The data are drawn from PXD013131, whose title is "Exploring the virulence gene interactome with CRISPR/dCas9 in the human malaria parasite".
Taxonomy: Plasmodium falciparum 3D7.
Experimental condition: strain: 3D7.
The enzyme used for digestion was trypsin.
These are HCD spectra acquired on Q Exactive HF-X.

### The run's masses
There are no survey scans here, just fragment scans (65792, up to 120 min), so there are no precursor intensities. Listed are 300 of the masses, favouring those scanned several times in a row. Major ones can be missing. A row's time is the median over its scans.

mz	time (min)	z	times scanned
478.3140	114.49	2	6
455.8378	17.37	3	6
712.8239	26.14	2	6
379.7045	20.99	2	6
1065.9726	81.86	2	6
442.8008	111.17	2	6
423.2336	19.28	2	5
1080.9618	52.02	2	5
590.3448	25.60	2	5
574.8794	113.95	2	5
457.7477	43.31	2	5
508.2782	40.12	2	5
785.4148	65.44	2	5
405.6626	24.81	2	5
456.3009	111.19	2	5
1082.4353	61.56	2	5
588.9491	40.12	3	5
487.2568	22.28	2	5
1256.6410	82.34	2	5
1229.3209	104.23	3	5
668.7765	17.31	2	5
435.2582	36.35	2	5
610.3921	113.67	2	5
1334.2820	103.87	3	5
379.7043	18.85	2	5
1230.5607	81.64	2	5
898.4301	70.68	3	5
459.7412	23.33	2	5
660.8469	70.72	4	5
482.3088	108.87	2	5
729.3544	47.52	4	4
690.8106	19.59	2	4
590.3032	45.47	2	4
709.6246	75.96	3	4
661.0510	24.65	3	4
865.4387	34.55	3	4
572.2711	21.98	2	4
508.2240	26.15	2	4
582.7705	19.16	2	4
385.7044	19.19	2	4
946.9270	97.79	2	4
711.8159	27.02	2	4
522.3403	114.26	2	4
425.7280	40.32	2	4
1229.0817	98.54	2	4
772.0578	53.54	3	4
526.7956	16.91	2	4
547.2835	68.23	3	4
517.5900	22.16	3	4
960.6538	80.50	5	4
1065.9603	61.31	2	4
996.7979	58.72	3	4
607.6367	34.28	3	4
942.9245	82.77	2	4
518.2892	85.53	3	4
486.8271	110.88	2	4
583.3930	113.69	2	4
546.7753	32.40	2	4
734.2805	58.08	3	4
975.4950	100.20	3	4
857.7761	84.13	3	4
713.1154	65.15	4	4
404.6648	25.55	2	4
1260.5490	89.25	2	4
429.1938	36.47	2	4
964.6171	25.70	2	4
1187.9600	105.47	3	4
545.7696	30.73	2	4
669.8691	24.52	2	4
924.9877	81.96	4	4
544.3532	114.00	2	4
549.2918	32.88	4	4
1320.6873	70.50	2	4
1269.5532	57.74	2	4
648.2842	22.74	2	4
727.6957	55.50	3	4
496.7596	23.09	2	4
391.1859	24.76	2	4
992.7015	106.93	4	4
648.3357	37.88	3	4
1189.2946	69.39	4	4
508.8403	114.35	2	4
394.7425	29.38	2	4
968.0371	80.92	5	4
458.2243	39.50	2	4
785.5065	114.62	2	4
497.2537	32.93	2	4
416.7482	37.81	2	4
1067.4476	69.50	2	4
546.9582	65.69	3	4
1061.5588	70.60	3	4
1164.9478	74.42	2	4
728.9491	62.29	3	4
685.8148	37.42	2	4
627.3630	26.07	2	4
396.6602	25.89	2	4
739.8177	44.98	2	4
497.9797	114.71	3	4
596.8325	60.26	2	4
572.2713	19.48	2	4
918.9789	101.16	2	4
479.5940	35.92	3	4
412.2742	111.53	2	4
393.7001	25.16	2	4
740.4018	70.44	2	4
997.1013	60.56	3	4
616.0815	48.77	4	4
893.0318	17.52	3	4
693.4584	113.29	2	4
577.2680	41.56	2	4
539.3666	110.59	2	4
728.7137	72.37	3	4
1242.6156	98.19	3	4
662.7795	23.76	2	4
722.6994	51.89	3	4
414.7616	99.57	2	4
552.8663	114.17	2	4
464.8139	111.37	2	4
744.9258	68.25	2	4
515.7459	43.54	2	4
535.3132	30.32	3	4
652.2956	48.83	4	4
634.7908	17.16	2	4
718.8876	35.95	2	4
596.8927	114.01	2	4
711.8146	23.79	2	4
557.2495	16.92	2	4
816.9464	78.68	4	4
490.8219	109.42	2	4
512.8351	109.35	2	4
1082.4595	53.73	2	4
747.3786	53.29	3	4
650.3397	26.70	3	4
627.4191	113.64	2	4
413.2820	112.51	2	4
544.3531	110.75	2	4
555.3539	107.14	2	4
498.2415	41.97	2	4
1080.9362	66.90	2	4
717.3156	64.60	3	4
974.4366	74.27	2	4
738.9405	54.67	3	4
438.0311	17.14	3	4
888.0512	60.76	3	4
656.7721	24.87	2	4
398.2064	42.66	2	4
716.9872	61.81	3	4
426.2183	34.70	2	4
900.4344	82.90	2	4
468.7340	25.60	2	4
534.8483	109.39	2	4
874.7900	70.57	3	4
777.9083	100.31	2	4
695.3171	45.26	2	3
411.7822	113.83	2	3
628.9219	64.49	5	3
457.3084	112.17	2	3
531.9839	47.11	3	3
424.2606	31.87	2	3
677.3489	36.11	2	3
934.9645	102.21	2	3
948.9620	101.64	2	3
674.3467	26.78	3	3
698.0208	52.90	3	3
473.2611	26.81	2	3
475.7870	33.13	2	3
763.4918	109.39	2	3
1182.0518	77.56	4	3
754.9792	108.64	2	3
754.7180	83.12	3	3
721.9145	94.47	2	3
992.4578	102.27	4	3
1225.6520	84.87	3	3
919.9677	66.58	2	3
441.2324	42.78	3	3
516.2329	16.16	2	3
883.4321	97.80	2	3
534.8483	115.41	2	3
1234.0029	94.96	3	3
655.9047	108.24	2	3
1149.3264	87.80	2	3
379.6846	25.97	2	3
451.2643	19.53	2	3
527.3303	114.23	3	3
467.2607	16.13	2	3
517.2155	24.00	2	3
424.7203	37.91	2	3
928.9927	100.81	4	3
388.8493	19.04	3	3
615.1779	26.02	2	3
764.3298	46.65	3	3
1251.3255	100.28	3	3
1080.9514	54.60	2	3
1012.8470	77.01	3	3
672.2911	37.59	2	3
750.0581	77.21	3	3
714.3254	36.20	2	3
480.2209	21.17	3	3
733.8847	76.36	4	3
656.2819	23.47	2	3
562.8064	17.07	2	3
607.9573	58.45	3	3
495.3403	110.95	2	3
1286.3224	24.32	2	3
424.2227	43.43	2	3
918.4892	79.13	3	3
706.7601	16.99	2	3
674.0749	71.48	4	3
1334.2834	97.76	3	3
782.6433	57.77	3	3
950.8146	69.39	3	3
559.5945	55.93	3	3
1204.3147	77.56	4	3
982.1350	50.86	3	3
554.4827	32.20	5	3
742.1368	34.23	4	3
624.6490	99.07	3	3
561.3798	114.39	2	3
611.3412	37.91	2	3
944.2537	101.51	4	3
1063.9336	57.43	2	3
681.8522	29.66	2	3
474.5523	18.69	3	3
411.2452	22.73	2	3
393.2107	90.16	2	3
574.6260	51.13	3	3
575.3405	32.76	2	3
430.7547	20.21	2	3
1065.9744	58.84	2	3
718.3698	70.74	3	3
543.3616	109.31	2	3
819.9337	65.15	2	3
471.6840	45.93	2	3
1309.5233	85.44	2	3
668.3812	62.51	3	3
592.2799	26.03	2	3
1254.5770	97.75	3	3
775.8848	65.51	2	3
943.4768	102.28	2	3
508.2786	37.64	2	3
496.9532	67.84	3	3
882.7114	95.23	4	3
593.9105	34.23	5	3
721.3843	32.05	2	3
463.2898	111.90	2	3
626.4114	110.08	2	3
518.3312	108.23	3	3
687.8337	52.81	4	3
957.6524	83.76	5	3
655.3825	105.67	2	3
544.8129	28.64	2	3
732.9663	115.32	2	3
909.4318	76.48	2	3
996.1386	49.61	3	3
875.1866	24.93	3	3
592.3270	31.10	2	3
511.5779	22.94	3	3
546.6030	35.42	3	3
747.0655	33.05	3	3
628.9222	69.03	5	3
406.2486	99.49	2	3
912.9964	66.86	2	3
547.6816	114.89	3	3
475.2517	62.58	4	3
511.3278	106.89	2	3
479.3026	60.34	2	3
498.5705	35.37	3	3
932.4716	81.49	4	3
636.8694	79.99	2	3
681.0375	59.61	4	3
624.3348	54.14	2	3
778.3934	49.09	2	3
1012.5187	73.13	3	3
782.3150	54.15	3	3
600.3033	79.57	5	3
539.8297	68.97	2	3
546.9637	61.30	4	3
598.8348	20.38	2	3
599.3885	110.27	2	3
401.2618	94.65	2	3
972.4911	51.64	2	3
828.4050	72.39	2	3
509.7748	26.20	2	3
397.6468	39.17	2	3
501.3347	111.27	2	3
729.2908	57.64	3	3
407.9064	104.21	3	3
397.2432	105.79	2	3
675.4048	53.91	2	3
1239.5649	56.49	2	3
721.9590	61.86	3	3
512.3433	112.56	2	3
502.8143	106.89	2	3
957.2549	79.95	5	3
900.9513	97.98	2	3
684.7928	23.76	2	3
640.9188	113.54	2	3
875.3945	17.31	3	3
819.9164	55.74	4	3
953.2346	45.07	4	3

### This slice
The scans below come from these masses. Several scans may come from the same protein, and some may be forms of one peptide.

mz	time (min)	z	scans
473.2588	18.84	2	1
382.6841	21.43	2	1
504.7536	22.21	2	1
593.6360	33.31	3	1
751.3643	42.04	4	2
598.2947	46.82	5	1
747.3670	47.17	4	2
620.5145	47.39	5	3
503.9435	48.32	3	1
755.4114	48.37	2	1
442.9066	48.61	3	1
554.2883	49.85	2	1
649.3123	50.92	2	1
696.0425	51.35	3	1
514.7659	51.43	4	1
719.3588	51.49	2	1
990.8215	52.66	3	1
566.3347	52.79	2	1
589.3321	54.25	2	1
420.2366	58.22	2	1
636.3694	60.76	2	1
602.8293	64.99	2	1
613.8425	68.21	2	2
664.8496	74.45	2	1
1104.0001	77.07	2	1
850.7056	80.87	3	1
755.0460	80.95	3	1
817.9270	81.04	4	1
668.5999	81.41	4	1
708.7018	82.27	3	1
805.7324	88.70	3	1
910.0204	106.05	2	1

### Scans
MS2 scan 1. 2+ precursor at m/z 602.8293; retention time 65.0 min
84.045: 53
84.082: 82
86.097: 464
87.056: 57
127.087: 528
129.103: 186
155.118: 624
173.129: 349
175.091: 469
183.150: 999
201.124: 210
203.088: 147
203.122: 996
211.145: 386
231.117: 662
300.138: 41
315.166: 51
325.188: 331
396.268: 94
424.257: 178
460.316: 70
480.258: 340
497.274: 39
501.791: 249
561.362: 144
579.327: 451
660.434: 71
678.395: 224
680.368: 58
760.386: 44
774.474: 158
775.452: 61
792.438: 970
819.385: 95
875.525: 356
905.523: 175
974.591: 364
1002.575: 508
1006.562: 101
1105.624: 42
Matched peaks:
480.258,y4
579.327,y5 +V
678.395,y6 +V
792.438,y7 +N
905.523,y8 +I
1002.575,y9 +P
501.791,y9(2+)
203.088,b2 +AM
300.138,b3 +P
175.091,a2
325.188,int PIN
424.257,int PINV
86.097,immonium L/I
87.056,immonium N
Top hit: AMPINVVGFTR
Estimated probability: 99%
Next best: nothing close

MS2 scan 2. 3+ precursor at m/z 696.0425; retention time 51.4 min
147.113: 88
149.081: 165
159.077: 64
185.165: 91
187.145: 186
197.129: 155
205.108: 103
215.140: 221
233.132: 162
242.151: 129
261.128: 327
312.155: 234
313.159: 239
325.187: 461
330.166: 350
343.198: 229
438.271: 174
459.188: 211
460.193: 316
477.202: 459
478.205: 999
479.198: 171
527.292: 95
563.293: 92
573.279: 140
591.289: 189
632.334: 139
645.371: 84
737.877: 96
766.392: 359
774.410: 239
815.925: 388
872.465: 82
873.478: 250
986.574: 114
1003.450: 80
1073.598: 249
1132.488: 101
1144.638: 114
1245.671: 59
Matched peaks:
147.113,y1 +K
645.371,y5
774.410,y6 +E
873.478,y7 +V
986.574,y8 +L
1073.598,y9 +S
1144.638,y10 +A
1245.671,y11 +T
737.877,y14(2+) +GGD
766.392,y15(2+) +G
815.925,y16(2+) +V
872.465,y17(2+) +I
242.151,b3 +GAI
343.198,b4 +T
325.187,b4-18
438.271,b5-18
Top hit: GAITIVGGGDTASLVEQQNKK
Estimated probability: 99%
Next best: nothing close

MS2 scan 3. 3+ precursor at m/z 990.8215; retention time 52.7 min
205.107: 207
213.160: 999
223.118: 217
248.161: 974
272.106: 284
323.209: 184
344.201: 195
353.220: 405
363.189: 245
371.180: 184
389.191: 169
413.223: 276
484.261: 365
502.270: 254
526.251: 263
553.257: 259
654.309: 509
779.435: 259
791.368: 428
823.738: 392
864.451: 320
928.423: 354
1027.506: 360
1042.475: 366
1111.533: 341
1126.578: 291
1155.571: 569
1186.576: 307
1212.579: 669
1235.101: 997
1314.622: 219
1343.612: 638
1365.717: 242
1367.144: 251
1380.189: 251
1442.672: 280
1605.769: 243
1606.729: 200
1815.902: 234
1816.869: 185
Matched peaks:
248.161,y2 +TK
363.189,y3 +D
526.251,y4 +Y
654.309,y5 +Q
791.368,y6 +H
928.423,y7 +H
1042.475,y8 +N
1212.579,y10 +GI
1343.612,y11 +M
1442.672,y12 +V
1605.769,y13 +Y
1186.576,y20(2+)
1235.101,y21(2+) +P
213.160,b2 +VI
344.201,b3 +M
502.270,b5 +SA
1155.571,b11
1365.717,b13 +PI
1815.902,b17
413.223,b4-18
484.261,b5-18
323.209,int PPK
Top hit: VIMSAPPKDDTPIYVMGINHHQYDTK
Estimated probability: 99%
Next best: nothing close

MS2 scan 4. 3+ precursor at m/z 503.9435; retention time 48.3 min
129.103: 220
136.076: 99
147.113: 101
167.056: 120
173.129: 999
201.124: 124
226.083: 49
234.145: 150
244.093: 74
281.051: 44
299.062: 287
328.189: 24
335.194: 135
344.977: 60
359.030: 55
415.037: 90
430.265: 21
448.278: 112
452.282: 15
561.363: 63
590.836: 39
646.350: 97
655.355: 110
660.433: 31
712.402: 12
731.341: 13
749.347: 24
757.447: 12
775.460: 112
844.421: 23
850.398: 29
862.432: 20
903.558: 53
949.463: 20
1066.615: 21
Matched peaks:
147.113,y1 +K
234.145,y2 +S
335.194,y3 +T
448.278,y4 +L
561.363,y5 +I
660.433,y6 +V
775.460,y7 +D
903.558,y8 +K
452.282,y8(2+)
1066.615,y9 +Y
590.836,y10(2+) +N
655.355,y11(2+) +E
201.124,b2 +SI
850.398,b7
949.463,b8 +V
129.103,y1-18
430.265,y4-18
757.447,y7-18
646.350,y11-18(2+)
173.129,a2
226.083,int EN-18
244.093,int EN
328.189,int DVI
136.076,immonium Y
Top hit: SIENYKDVILTSK
Estimated probability: 99%
Next best: nothing close

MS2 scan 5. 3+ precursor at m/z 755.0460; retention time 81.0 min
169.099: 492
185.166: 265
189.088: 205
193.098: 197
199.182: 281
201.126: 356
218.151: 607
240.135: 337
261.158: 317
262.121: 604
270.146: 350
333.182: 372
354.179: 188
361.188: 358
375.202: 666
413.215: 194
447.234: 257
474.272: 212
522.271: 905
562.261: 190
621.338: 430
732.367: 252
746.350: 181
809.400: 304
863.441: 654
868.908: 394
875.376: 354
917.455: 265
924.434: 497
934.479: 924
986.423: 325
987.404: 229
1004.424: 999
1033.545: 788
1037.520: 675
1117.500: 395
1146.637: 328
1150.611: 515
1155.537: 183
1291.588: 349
Matched peaks:
261.158,y2 +NK
375.202,y3 +N
522.271,y4 +F
621.338,y5 +V
863.441,y7 +NQ
934.479,y8 +A
1033.545,y9 +V
1146.637,y10 +L
189.088,b2 +TS
875.376,b9
1004.424,b10 +E
1117.500,b11 +I
732.367,y6-17
917.455,y8-17
270.146,b3-18
986.423,b10-18
987.404,b10-17
262.121,int FN
361.188,int VFN
413.215,int VANQ
Top hit: TSVNDSDGVEILVANQVFNNK
Estimated probability: 99%
Next best: nothing close

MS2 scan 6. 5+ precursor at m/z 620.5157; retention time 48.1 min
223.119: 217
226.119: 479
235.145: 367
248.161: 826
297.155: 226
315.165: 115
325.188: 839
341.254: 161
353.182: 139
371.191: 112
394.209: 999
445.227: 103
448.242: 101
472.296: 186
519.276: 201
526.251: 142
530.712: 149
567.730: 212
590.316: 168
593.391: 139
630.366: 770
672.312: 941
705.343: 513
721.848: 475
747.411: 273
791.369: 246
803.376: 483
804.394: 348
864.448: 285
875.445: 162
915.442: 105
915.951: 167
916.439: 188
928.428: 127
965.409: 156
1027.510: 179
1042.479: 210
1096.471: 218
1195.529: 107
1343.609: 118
Compared with scan 3, this peptide measures about 128.10 Da heavier. Recurring here: that scan's y2, y4, y6, y7, y8 and y11. Shifted by that mass: that scan's b2 to 341.254 (b3 here), b3 to 472.296 (b4 here), b5 to 630.366 (b6 here).
Matched peaks:
248.161,y2 +TK
526.251,y4 +YD
791.369,y6 +HQ
928.428,y7 +H
1042.479,y8 +N
1343.609,y11 +MGI
672.312,y11(2+)
721.848,y12(2+) +V
803.376,y13(2+) +Y
341.254,b3 +KVI
472.296,b4 +M
630.366,b6 +SA
747.411,b14(2+)
353.182,int SAPP
Top hit: KVIMSAPPKDDTPIYVMGINHHQYDTK
Estimated probability: 90%
Next best: nothing close

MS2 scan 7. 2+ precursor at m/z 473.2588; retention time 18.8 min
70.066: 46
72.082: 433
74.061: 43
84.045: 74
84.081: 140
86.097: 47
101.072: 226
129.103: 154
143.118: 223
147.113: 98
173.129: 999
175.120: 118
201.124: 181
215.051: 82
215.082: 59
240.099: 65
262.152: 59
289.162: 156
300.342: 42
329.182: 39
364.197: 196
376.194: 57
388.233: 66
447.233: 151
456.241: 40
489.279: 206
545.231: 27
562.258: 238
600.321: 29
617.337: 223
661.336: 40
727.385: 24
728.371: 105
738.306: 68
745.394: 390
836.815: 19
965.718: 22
Matched peaks:
175.120,y1 +R
289.162,y2 +N
388.233,y3 +V
489.279,y4 +T
617.337,y5 +Q
745.394,y6 +Q
201.124,b2 +TV
329.182,b3 +Q
727.385,y6-18
728.371,y6-17
364.197,y6-18(2+)
74.061,a1
173.129,a2
72.082,immonium V
84.045,immonium Q-17
101.072,immonium Q
Top hit: TVQQTVNR
Estimated probability: 99%
Next best: nothing close

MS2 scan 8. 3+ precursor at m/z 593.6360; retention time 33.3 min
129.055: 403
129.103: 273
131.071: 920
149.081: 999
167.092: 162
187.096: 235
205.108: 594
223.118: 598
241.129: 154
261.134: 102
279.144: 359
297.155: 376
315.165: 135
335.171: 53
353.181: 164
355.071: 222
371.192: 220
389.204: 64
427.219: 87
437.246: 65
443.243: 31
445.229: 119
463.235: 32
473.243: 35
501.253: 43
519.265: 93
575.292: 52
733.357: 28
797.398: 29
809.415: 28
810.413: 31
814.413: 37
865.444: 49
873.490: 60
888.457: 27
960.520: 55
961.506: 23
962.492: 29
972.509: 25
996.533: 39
Matched peaks:
865.444,y7
733.357,y12(2+)
797.398,y13(2+) +K
129.103,y1-18
297.155,b3-17
149.081,b3-17(2+)
Top hit: ANKEDVEKFQNDLTK
Estimated probability: 60%
Next best: nothing close

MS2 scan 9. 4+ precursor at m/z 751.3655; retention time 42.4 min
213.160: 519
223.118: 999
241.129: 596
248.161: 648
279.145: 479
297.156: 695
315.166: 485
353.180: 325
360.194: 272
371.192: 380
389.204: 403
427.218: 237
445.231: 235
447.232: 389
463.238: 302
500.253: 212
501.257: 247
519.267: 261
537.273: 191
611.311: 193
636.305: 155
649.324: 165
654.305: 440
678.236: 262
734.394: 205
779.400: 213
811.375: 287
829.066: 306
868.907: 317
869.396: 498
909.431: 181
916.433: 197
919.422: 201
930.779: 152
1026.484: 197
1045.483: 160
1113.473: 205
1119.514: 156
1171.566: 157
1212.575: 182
Against scan 3, the neutral mass is about 31.99 Da heavier. The peaks in common include that scan's b2, y2, y5 and y10.
Matched peaks:
248.161,y2 +TK
654.305,y5 +QYD
1212.575,y10
811.375,y13(2+) +YVM(+15.99)
916.433,y15(2+) +PI
829.066,y21(3+)
930.779,y24(3+) +M(+15.99)SA
213.160,b2 +VI
360.194,b3 +M(+15.99)
447.232,b4 +S
1171.566,b11
636.305,y5-18
500.253,b5-18
353.180,int SAPP
427.218,int DTPI
Top hit: VIM(+15.99)SAPPKDDTPIYVM(+15.99)GINHHQYDTK
Estimated probability: 90%
Next best: nothing close

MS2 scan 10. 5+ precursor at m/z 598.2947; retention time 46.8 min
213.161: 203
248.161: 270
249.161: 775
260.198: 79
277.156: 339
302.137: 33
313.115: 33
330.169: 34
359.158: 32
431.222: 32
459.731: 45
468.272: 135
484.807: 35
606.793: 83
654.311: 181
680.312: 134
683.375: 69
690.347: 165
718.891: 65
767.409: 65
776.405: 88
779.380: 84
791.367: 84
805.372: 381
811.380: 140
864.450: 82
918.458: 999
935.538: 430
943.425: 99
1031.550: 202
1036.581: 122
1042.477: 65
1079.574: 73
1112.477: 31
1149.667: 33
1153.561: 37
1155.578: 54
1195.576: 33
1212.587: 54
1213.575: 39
Matched peaks:
248.161,y2 +TK
654.311,y5 +QYD
791.367,y6 +H
1042.477,y8 +NH
1212.587,y10 +GI
606.793,y10(2+)
680.312,y11(2+) +M(+15.99)
811.380,y13(2+) +YV
213.161,b2 +VI
1155.578,b11
779.380,y13-64(2+)
359.158,int KDD
Top hit: VIMSAPPKDDTPIYVM(+15.99)GINHHQYDTK picked at isotope +1
Estimated probability: 85%
Next best: nothing close

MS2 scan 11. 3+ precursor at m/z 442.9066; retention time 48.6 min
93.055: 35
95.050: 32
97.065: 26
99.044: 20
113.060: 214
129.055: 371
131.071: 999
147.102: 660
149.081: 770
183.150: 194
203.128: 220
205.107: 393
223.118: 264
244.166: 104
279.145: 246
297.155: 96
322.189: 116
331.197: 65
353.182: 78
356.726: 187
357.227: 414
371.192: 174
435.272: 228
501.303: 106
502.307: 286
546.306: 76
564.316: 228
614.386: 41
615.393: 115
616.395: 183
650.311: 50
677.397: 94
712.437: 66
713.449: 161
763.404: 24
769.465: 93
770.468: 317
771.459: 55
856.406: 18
Matched peaks:
322.189,y2 +FR
435.272,y3 +I
564.316,y4 +E
677.397,y5 +L
650.311,b5
763.404,b6 +L
546.306,y4-18
Top hit: KEYTQLEIFR
Estimated probability: 90%
Next best: nothing close

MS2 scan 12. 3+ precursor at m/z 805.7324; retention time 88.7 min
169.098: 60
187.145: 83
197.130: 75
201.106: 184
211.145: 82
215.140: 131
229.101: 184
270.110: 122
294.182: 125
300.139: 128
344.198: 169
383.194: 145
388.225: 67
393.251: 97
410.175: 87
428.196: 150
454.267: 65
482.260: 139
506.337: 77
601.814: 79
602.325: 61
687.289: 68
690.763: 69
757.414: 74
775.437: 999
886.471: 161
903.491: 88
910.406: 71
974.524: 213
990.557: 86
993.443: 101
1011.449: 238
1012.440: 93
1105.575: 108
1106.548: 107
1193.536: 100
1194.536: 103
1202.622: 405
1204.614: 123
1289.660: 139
Matched peaks:
294.182,y2 +FK
393.251,y3 +V
197.130,y3(2+)
506.337,y4 +L
775.437,y7 +PGD
388.225,y7(2+)
903.491,y8 +Q
974.524,y9 +A
1105.575,y10 +M
1202.622,y11 +P
601.814,y11(2+)
1289.660,y12 +S
215.140,b2 +IT
1011.449,b9
757.414,y7-18
886.471,y8-17
344.198,b3-18
993.443,b9-18
1193.536,b11-18
1194.536,b11-17
187.145,a2
201.106,int PM-28
229.101,int PM
270.110,int PGD
300.139,int PMA
383.194,int PGDL
428.196,int PMAQ
482.260,int PGDLV
Top hit: ITFYGEGDQLSPMAQPGDLVFK picked at isotope +2
Estimated probability: 99%
Next best: nothing close

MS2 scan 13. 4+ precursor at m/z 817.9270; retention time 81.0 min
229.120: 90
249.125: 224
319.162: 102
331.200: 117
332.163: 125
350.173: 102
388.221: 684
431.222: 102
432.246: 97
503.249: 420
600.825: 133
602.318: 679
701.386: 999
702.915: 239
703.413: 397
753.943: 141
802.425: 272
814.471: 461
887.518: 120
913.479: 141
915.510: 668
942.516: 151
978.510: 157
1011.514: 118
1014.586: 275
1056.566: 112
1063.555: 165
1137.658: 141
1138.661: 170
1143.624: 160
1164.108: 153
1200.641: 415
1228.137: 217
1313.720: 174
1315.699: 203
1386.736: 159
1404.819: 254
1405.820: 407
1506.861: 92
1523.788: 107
Matched peaks:
331.200,y3 +PSK
388.221,y4 +G
503.249,y5 +D
602.318,y6 +V
701.386,y7 +V
814.471,y8 +L
1056.566,y10 +NQ
1315.699,y13 +STA
1386.736,y14 +A
1523.788,y15 +H
978.510,y19(2+)
1063.555,y21(2+) +GL
802.425,b7
915.510,b8 +I
1014.586,b9 +V
1143.624,b10 +E
1200.641,b11 +G
600.825,b11(2+)
1313.720,b12 +L
1164.108,b22(2+)
1228.137,b23(2+) +Q
887.518,a8
229.120,int VE
Top hit: VINDRFGIVEGLMTTVHASTANQLVVDGPSK
Estimated probability: 99%
Next best: nothing close

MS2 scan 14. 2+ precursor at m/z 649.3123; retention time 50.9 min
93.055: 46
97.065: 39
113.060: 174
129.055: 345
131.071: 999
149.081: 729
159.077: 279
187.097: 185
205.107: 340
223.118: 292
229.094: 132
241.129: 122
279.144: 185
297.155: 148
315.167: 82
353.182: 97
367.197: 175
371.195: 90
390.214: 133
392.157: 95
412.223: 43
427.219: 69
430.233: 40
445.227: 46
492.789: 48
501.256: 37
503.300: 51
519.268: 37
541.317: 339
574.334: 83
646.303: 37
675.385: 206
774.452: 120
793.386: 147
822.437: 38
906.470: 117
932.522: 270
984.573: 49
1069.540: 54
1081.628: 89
Matched peaks:
793.386,y6
906.470,y7 +L
1069.540,y8 +Y
229.094,b2 +NN
392.157,b3 +Y
445.227,y7-17(2+)
Top hit: NNYLFENEVR
Estimated probability: 90%
Next best: nothing close

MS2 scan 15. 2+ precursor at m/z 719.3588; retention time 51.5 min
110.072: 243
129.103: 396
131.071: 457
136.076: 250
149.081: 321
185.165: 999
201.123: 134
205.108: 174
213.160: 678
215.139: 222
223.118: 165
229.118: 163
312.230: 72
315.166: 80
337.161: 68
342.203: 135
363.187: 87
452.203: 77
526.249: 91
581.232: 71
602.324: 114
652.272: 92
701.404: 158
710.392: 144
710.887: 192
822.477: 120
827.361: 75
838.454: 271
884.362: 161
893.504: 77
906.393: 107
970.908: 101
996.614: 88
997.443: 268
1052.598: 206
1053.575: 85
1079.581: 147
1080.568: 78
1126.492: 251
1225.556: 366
Matched peaks:
363.187,y3 +SEK
526.249,y4 +Y
884.362,y7 +DNE
997.443,y8 +L
1126.492,y9 +E
1225.556,y10 +V
213.160,b2 +VI
312.230,b3 +V
129.103,y1-18
185.165,a2
201.123,int VE-28
229.118,int VE
342.203,int IVE
136.076,immonium Y
Top hit: VIVELDNEYSEK
Estimated probability: 99%
Next best: nothing close

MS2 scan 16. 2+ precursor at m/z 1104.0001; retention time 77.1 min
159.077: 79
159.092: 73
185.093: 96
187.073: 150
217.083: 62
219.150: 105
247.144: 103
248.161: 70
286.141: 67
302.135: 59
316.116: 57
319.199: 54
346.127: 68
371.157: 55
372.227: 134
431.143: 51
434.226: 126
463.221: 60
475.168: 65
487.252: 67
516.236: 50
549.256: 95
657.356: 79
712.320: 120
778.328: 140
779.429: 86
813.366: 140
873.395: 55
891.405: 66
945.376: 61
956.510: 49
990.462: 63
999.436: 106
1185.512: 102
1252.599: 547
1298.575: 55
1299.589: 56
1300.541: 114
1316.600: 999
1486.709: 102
Matched peaks:
372.227,y4
487.252,y5 +D
657.356,y7 +GL
990.462,y9 +WM(+15.99)
1316.600,y12 +PDN
1486.709,y14 +GI
247.144,b2 +FV
463.221,b4 +TD
778.328,b7 +EEG
891.405,b8 +I
1252.599,y12-64
1298.575,y12-18
1299.589,y12-17
873.395,b8-18
219.150,a2
159.077,int EG-28
187.073,int EG
217.083,int TD
286.141,int GLD
316.116,int EEG
346.127,int TDE
431.143,int DEEG
475.168,int TDEE
159.092,immonium W
Top hit: FVTDEEGIPDNWM(+15.99)GLDAGPK
Estimated probability: 90%
Next best: nothing close

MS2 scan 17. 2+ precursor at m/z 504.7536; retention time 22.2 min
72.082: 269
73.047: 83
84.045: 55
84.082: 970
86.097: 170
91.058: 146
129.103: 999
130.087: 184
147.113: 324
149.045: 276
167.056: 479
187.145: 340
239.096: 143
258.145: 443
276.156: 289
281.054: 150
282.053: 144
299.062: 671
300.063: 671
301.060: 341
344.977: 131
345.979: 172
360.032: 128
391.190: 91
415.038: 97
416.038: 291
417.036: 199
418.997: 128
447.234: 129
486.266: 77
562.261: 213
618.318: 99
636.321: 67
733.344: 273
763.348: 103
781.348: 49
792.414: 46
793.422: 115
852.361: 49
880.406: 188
Matched peaks:
147.113,y1 +K
276.156,y2 +E
880.406,y7
391.190,b3 +KFD
618.318,b5 +NI
733.344,b6 +D
129.103,y1-18
130.087,y1-17
258.145,y2-18
84.045,immonium E-18
84.082,immonium K-17
86.097,immonium L/I
Top hit: KFDNIDEK
Estimated probability: 99%
Next best: nothing close

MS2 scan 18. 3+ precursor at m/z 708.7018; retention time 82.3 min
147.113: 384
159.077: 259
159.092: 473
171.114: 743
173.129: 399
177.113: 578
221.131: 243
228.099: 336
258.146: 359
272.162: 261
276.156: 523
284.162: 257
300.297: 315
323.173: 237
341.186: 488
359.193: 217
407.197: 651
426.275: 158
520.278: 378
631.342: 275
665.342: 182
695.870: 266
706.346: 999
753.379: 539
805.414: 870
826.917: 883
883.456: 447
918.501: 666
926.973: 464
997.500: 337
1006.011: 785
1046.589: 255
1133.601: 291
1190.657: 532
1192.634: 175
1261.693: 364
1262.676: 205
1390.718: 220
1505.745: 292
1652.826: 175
Matched peaks:
147.113,y1 +K
276.156,y2 +E
407.197,y3 +M
520.278,y4 +I
706.346,y6 +GE
805.414,y7 +V
918.501,y8 +I
1046.589,y9 +K
1190.657,y11 +GS
1261.693,y12 +A
631.342,y12(2+)
1390.718,y13 +E
695.870,y13(2+)
1505.745,y14 +D
753.379,y14(2+)
1652.826,y15 +F
826.917,y15(2+)
883.456,y16(2+) +L
926.973,y17(2+) +S
1006.011,y19(2+) +GT
171.114,b2 +IG
272.162,b3 +T
359.193,b4 +S
258.146,y2-18
997.500,y19-17(2+)
341.186,b4-18
159.077,int GT
Top hit: IGTSLFDEAGSKIVGEIMEK
Estimated probability: 99%
Next best: nothing close

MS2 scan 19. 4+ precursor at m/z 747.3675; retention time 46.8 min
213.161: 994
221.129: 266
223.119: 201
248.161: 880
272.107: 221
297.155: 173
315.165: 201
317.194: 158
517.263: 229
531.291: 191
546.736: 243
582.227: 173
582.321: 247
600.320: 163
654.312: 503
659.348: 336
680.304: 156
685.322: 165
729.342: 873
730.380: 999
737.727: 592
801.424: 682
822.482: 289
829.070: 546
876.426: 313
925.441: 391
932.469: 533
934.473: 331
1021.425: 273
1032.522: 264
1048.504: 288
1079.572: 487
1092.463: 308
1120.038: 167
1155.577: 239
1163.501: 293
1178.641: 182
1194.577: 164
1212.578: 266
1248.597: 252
Relative to scan 9, this peptide measures about 15.99 Da lighter. Shared peaks include that scan's b2, y2, y5, y10 and y21(3+). Shifted by that mass, divided by the ion's charge: that scan's b11 to 1155.577, y24(3+) to 925.441.
Matched peaks:
248.161,y2 +TK
654.312,y5 +QYD
1212.578,y10
1194.577,y20(2+)
829.070,y21(3+) +P
925.441,y24(3+) +MSA
213.161,b2 +VI
1155.577,b11
Top hit: VIMSAPPKDDTPIYVM(+15.99)GINHHQYDTK
Estimated probability: 85%
Next best: nothing close
Apparently also in the isolation window: ADRDESSPYAAM(+15.99)MAAQDVAAR/3 at m/z 748.00, with y3 317.194, y5 531.291, y6 659.348, y8 801.424, y9 932.469, b9 1021.425, b10 1092.463, b11 1163.501

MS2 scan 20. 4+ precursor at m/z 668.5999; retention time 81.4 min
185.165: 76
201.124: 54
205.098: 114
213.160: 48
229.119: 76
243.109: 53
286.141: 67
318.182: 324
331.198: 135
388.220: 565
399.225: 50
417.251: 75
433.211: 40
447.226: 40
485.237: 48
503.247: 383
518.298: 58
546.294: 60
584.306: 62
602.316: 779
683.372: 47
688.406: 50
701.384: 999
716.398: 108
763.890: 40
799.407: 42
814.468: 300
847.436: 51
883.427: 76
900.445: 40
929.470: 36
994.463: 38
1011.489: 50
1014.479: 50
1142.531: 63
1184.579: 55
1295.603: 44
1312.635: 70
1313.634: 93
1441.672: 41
Compared with scan 13, this peptide measures about 597.31 Da lighter. Shared peaks include scan 13's y3, y4, y5, y6, y7 and y8. Shifted by that mass, divided by the ion's charge: scan 13's b12 to 716.398 (b7 here), b23(2+) to 929.470 (b18(2+) here).
Matched peaks:
331.198,y3 +PSK
388.220,y4 +G
503.247,y5 +D
602.316,y6 +V
701.384,y7 +V
814.468,y8 +L
205.098,b2 +FG
318.182,b3 +I
417.251,b4 +V
546.294,b5 +E
716.398,b7 +GL
847.436,b8 +M
929.470,b18(2+)
485.237,y5-18
584.306,y6-18
683.372,y7-18
399.225,y8-17(2+)
763.890,b15-18(2+)
799.407,b16-18(2+)
518.298,a5
688.406,a7
185.165,int IV-28
201.124,int TV
213.160,int IV
229.119,int VE
243.109,int NQ
286.141,int VEG
433.211,int MTTV
447.226,int LMTT
Top hit: FGIVEGLMTTVHASTANQLVVDGPSK
Estimated probability: 90%
Next best: nothing close

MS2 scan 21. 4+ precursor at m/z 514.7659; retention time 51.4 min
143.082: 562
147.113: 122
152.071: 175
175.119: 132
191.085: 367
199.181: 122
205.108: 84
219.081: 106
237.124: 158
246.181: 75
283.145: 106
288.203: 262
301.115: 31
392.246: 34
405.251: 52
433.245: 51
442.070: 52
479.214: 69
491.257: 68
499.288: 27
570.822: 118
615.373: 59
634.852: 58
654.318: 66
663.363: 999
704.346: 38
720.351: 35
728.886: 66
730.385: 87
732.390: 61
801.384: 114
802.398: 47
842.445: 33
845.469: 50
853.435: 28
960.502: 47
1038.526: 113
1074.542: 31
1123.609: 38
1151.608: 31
Matched peaks:
147.113,y1 +K
246.181,y2 +V
732.390,y6
845.469,y7 +L
960.502,y8 +D
1074.542,y9 +N
704.346,y12(2+) +GEF
405.251,b3 +IKY
720.351,b12(2+)
654.318,b11-17(2+)
Top hit: IKYIMGEFNDLDNKEVK
Estimated probability: 90%
Next best: nothing close

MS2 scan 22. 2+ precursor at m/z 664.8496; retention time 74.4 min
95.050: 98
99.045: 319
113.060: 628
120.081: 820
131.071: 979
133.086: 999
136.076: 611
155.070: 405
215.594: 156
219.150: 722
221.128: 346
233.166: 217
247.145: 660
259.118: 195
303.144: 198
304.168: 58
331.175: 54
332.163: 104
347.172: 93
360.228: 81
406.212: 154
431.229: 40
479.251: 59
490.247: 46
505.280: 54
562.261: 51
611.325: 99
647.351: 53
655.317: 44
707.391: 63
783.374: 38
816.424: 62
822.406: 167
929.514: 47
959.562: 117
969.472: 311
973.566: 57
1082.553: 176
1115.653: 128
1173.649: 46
Matched peaks:
406.212,y3 +MQK
505.280,y4 +V
822.406,y7 +DTT
969.472,y8 +F
1082.553,y9 +L
247.145,b2 +VF
360.228,b3 +L
219.150,a2
332.163,int TVM
120.081,immonium F
Top hit: VFLFDTTVMQK
Estimated probability: 99%
Next best: nothing close

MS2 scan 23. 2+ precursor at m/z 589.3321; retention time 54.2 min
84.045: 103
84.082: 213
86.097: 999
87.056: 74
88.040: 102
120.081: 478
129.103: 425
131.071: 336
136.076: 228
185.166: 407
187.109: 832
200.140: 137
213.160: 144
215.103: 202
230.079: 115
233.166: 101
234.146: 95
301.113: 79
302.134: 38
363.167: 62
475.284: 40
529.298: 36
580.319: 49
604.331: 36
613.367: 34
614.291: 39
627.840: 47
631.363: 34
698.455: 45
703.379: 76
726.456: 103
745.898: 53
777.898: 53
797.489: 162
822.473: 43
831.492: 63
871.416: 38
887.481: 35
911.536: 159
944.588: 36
Matched peaks:
613.367,b5
726.456,b6 +L
797.489,b7 +A
911.536,b8 +N
363.167,y3-18
698.455,a6
580.319,precursor-18(2+)
84.045,immonium E-18
86.097,immonium L/I
87.056,immonium N
120.081,immonium F
Top hit: IIRETLANTF
Estimated probability: 90%
Next best: nothing close

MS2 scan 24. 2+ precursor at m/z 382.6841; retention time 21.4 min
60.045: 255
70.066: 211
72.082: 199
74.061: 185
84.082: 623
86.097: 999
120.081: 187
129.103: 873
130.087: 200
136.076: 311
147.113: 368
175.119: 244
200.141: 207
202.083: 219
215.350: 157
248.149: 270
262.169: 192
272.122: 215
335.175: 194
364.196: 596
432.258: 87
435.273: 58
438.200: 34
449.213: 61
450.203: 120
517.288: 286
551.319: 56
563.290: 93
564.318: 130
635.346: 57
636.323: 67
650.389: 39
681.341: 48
Matched peaks:
147.113,y1 +K
335.175,y3 +GM
450.203,y4 +D
563.290,y5 +I
202.083,b2 +SN
129.103,y1-18
130.087,y1-17
60.045,a1
84.082,immonium K-17
86.097,immonium L/I
Top hit: SNIDGMK
Estimated probability: 98%
Next best: nothing close

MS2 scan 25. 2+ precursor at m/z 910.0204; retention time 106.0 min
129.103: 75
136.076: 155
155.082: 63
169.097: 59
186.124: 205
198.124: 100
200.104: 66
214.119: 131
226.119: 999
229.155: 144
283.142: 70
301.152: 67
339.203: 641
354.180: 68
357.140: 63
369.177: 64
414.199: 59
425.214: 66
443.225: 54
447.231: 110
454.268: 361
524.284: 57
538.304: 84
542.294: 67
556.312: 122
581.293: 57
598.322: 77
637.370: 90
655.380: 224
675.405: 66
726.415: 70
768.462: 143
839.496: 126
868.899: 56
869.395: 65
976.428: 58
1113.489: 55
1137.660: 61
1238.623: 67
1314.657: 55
Matched peaks:
229.155,y2 +LP
454.268,y4 +PQ
200.104,b3 +GAA
556.312,b7
655.380,b8 +V
768.462,b9 +I
839.496,b10 +A
1137.660,b13 +LNA
339.203,y3-18
538.304,b7-18
637.370,b8-18
414.199,int LNAD
Top hit: GAAITAAVIALNADIPQLP
Estimated probability: 90%
Next best: nothing close

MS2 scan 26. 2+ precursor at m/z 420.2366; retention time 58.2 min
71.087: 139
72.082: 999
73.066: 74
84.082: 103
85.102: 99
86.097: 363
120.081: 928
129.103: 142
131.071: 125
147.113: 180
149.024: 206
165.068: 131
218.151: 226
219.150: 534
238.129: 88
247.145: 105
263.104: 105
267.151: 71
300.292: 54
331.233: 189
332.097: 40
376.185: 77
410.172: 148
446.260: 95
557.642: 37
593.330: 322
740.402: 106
Matched peaks:
147.113,y1 +K
218.151,y2 +A
331.233,y3 +I
446.260,y4 +D
593.330,y5 +F
740.402,y6 +F
247.145,b2 +VF
129.103,y1-18
219.150,a2
263.104,int FD
376.185,int FDI
410.172,int FFD
72.082,immonium V
84.082,immonium K-17
86.097,immonium L/I
120.081,immonium F
Top hit: VFFDIAK
Estimated probability: 99%
Next best: nothing close

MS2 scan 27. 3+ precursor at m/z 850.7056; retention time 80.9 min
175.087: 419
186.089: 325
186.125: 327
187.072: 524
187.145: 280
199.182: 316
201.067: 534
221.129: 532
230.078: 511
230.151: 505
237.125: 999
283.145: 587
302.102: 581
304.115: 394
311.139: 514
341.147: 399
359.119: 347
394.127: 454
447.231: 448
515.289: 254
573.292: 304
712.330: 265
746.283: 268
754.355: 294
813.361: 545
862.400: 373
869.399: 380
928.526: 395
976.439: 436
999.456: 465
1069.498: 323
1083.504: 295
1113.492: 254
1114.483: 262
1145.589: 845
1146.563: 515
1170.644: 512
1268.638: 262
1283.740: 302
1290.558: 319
Matched peaks: no ion series assigned
Top hit: none found

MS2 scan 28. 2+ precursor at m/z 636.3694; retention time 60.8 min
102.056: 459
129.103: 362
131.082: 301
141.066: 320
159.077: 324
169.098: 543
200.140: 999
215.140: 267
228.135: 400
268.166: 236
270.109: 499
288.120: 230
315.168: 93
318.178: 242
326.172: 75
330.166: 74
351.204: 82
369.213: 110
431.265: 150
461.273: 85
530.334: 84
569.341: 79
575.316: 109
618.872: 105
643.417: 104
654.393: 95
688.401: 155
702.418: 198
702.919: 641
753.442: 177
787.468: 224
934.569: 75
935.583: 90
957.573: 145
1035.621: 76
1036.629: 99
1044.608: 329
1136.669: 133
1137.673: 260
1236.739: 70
Matched peaks:
461.273,y4
575.316,y5 +N
688.401,y6 +L
787.468,y7 +V
957.573,y9 +GI
1044.608,y10 +S
228.135,b2 +NL
315.168,b3 +S
129.103,y1-18
200.140,a2
Top hit: NLSGIVLNSINK
Estimated probability: 99%
Next best: nothing close

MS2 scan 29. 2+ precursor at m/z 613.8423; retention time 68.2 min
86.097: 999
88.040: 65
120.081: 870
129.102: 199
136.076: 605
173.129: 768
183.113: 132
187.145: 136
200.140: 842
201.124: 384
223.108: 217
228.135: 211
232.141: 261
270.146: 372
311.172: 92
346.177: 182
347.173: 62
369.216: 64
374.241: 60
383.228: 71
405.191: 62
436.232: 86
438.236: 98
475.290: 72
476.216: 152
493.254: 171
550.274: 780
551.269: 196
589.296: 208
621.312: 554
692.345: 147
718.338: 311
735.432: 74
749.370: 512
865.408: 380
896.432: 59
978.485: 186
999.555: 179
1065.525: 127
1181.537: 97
Matched peaks:
374.241,y3 +INK
475.290,y4 +T
999.555,y8
228.135,b2 +NI
129.102,y1-18
311.172,b3-18
200.140,a2
86.097,immonium L/I
120.081,immonium F
136.076,immonium Y
Top hit: NITYLFTINK
Estimated probability: 90%
Next best: nothing close
Apparently also in the isolation window: SISISVAGGGGGFGAAGGFGGR/3 at m/z 613.64, with b2 201.124, y2 232.141, y4 436.232, y5 493.254, y6 550.274, y7 621.312, y9 749.370

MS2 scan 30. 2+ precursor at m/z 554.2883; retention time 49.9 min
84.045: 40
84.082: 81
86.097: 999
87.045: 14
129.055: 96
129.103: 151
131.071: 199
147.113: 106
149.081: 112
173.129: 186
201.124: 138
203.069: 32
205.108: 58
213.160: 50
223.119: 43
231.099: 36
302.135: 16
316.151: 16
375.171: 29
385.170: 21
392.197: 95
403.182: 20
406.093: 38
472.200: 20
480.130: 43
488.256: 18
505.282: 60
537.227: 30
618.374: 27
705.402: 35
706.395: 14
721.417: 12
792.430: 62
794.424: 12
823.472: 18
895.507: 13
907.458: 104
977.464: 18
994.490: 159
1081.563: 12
Matched peaks:
147.113,y1 +K
392.197,y3 +NM
505.282,y4 +L
705.402,y6 +SL
792.430,y7 +S
907.458,y8 +D
994.490,y9 +S
201.124,b2 +IS
316.151,b3 +D
403.182,b4 +S
129.103,y1-18
375.171,y3-17
488.256,y4-17
977.464,y9-17
385.170,b4-18
472.200,b5-18
173.129,a2
84.082,immonium K-17
86.097,immonium L/I
Top hit: ISDSSLLNMK
Estimated probability: 99%
Next best: nothing close

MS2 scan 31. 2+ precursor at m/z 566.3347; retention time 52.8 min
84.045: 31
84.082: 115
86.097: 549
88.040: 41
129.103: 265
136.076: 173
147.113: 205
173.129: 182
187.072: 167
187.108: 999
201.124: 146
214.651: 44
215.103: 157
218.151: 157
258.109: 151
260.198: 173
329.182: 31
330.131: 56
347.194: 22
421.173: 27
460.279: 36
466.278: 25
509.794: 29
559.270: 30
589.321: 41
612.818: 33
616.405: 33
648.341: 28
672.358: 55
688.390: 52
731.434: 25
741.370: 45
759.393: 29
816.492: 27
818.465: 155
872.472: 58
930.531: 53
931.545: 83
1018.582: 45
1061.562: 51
Matched peaks:
147.113,y1 +K
260.198,y2 +I
616.405,y5 +LKD
731.434,y6 +D
818.465,y7 +S
931.545,y8 +I
466.278,y8(2+)
1018.582,y9 +S
509.794,y9(2+)
201.124,b2 +LS
872.472,b8
129.103,y1-18
173.129,a2
84.082,immonium K-17
86.097,immonium L/I
88.040,immonium D
Top hit: LSISDLKDIK
Estimated probability: 99%
Next best: nothing close
Apparently also in the isolation window: DVDAAYMNKVELEAK/3 at m/z 565.95, with b2 215.103, y2 218.151, b3 330.131, y3 347.194, y4 460.279, y5 589.321, y6 688.390, y8 930.531, y9 1061.562

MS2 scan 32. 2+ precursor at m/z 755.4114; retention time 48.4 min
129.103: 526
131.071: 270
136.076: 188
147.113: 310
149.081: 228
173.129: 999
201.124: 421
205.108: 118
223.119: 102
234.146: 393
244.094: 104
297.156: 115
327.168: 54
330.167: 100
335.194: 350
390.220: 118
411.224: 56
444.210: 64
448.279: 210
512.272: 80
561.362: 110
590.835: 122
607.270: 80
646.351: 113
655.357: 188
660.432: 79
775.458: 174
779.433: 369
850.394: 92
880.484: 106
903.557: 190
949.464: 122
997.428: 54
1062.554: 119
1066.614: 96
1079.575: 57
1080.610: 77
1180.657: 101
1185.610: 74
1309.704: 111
Same neutral mass as scan 4, in a different charge state and at about the same time. Shared peaks include that scan's y4, y5, y6, y7, y8, y9, y10(2+) and y11(2+).
Matched peaks:
147.113,y1 +K
234.146,y2 +S
335.194,y3 +T
448.279,y4 +L
561.362,y5 +I
660.432,y6 +V
775.458,y7 +D
903.557,y8 +K
1066.614,y9 +Y
1180.657,y10 +N
590.835,y10(2+)
1309.704,y11 +E
655.357,y11(2+)
201.124,b2 +SI
330.167,b3 +E
444.210,b4 +N
607.270,b5 +Y
850.394,b7 +KD
949.464,b8 +V
1062.554,b9 +I
129.103,y1-18
646.351,y11-18(2+)
173.129,a2
244.094,int EN
136.076,immonium Y
Top hit: SIENYKDVILTSK
Estimated probability: 99%
Next best: nothing close

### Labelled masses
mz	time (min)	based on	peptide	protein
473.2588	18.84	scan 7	TVQQTVNR	Nucleosome assembly protein (Q8I608)
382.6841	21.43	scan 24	SNIDGMK	Armadillo-domain containing rhoptry protein (C0H4A5)
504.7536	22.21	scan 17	KFDNIDEK	Eukaryotic translation initiation factor 3 subunit B (Q8I3T1)
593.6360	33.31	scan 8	ANKEDVEKFQNDLTK (uncertain)	PGK, if the peptide is right
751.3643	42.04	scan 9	VIM(+15.99)SAPPKDDTPIYVM(+15.99)GINHHQYDTK	Glyceraldehyde-3-phosphate dehydrogenase (Q8IKK7)
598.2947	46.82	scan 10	VIMSAPPKDDTPIYVM(+15.99)GINHHQYDTK picked at isotope +1	Glyceraldehyde-3-phosphate dehydrogenase (Q8IKK7)
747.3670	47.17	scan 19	VIMSAPPKDDTPIYVM(+15.99)GINHHQYDTK	Glyceraldehyde-3-phosphate dehydrogenase (Q8IKK7)
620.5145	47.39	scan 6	KVIMSAPPKDDTPIYVMGINHHQYDTK	Glyceraldehyde-3-phosphate dehydrogenase (Q8IKK7)
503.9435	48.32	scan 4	SIENYKDVILTSK	PGK
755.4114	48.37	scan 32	SIENYKDVILTSK	PGK
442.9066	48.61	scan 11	KEYTQLEIFR	Eukaryotic translation initiation factor 3 subunit B (Q8I3T1)
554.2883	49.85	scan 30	ISDSSLLNMK	Eukaryotic translation initiation factor 3 subunit B (Q8I3T1)
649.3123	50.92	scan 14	NNYLFENEVR	Glycerol-3-phosphate dehydrogenase [NAD(+)] (Q8I5P5)
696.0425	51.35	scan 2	GAITIVGGGDTASLVEQQNKK	PGK
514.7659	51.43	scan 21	IKYIMGEFNDLDNKEVK	HK
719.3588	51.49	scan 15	VIVELDNEYSEK	Coatomer subunit delta (Q8II16)
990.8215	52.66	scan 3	VIMSAPPKDDTPIYVMGINHHQYDTK	Glyceraldehyde-3-phosphate dehydrogenase (Q8IKK7)
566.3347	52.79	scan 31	LSISDLKDIK	PGK
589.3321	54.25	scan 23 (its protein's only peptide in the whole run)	IIRETLANTF	Protein SIS1 (O96212) (rests on one peptide)
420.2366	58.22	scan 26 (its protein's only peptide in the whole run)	VFFDIAK	ABC1 family, putative (Q8IAT7) (rests on one peptide)
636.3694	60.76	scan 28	NLSGIVLNSINK	transketolase (C6KSV3)
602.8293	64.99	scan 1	AMPINVVGFTR	Eukaryotic translation initiation factor 3 subunit B (Q8I3T1)
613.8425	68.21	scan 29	NITYLFTINK	Coatomer subunit delta (Q8II16)
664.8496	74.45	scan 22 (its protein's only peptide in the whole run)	VFLFDTTVMQK	Uncharacterized protein (Q8IKZ0) (rests on one peptide)
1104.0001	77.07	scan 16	FVTDEEGIPDNWM(+15.99)GLDAGPK	PGK
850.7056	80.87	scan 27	unassigned	-
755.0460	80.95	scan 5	TSVNDSDGVEILVANQVFNNK	Alkaline phosphatase, putative (Q8I328)
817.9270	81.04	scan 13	VINDRFGIVEGLMTTVHASTANQLVVDGPSK	Glyceraldehyde-3-phosphate dehydrogenase (Q8IKK7)
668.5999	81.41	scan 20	FGIVEGLMTTVHASTANQLVVDGPSK	Glyceraldehyde-3-phosphate dehydrogenase (Q8IKK7)
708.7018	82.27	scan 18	IGTSLFDEAGSKIVGEIMEK	PGK
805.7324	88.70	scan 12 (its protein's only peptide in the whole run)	ITFYGEGDQLSPMAQPGDLVFK picked at isotope +2	Protein SIS1 (O96212) (rests on one peptide)
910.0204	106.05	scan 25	GAAITAAVIALNADIPQLP	HK

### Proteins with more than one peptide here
- Scans 1, 11, 17 and 30: 4 peptides of Eukaryotic translation initiation factor 3 subunit B (PF3D7_0517700, Q8I3T1). These scans cover residues 83-92, 153-163, 427-436 and 637-644 of its 716 residues.
- Scans 2, 4, 16, 18, 31 and 32: 5 peptides of Phosphoglycerate kinase (PGK, P27362). These scans cover residues 6-15, 252-271, 299-331 and 365-385 of its 416 residues. Scan 8 may belong here too.
- Scans 3, 6, 9, 10, 13, 19 and 20: 4 peptides of Glyceraldehyde-3-phosphate dehydrogenase (PF3D7_1462800, Q8IKK7). These scans cover residues 118-144 and 164-194 of its 337 residues.
- Scans 12 and 23: 2 peptides of Protein SIS1 (PF3D7_0213100, O96212). These scans cover residues 203-224 and 319-328 of its 328 residues.
- Scans 15 and 29: 2 peptides of Coatomer subunit delta (PF3D7_1134800, Q8II16). These scans cover residues 293-304 and 478-487 of its 487 residues.
- Scans 21 and 25: 2 peptides of Hexokinase (HK, Q02155). These scans cover residues 160-176 and 475-493 of its 493 residues.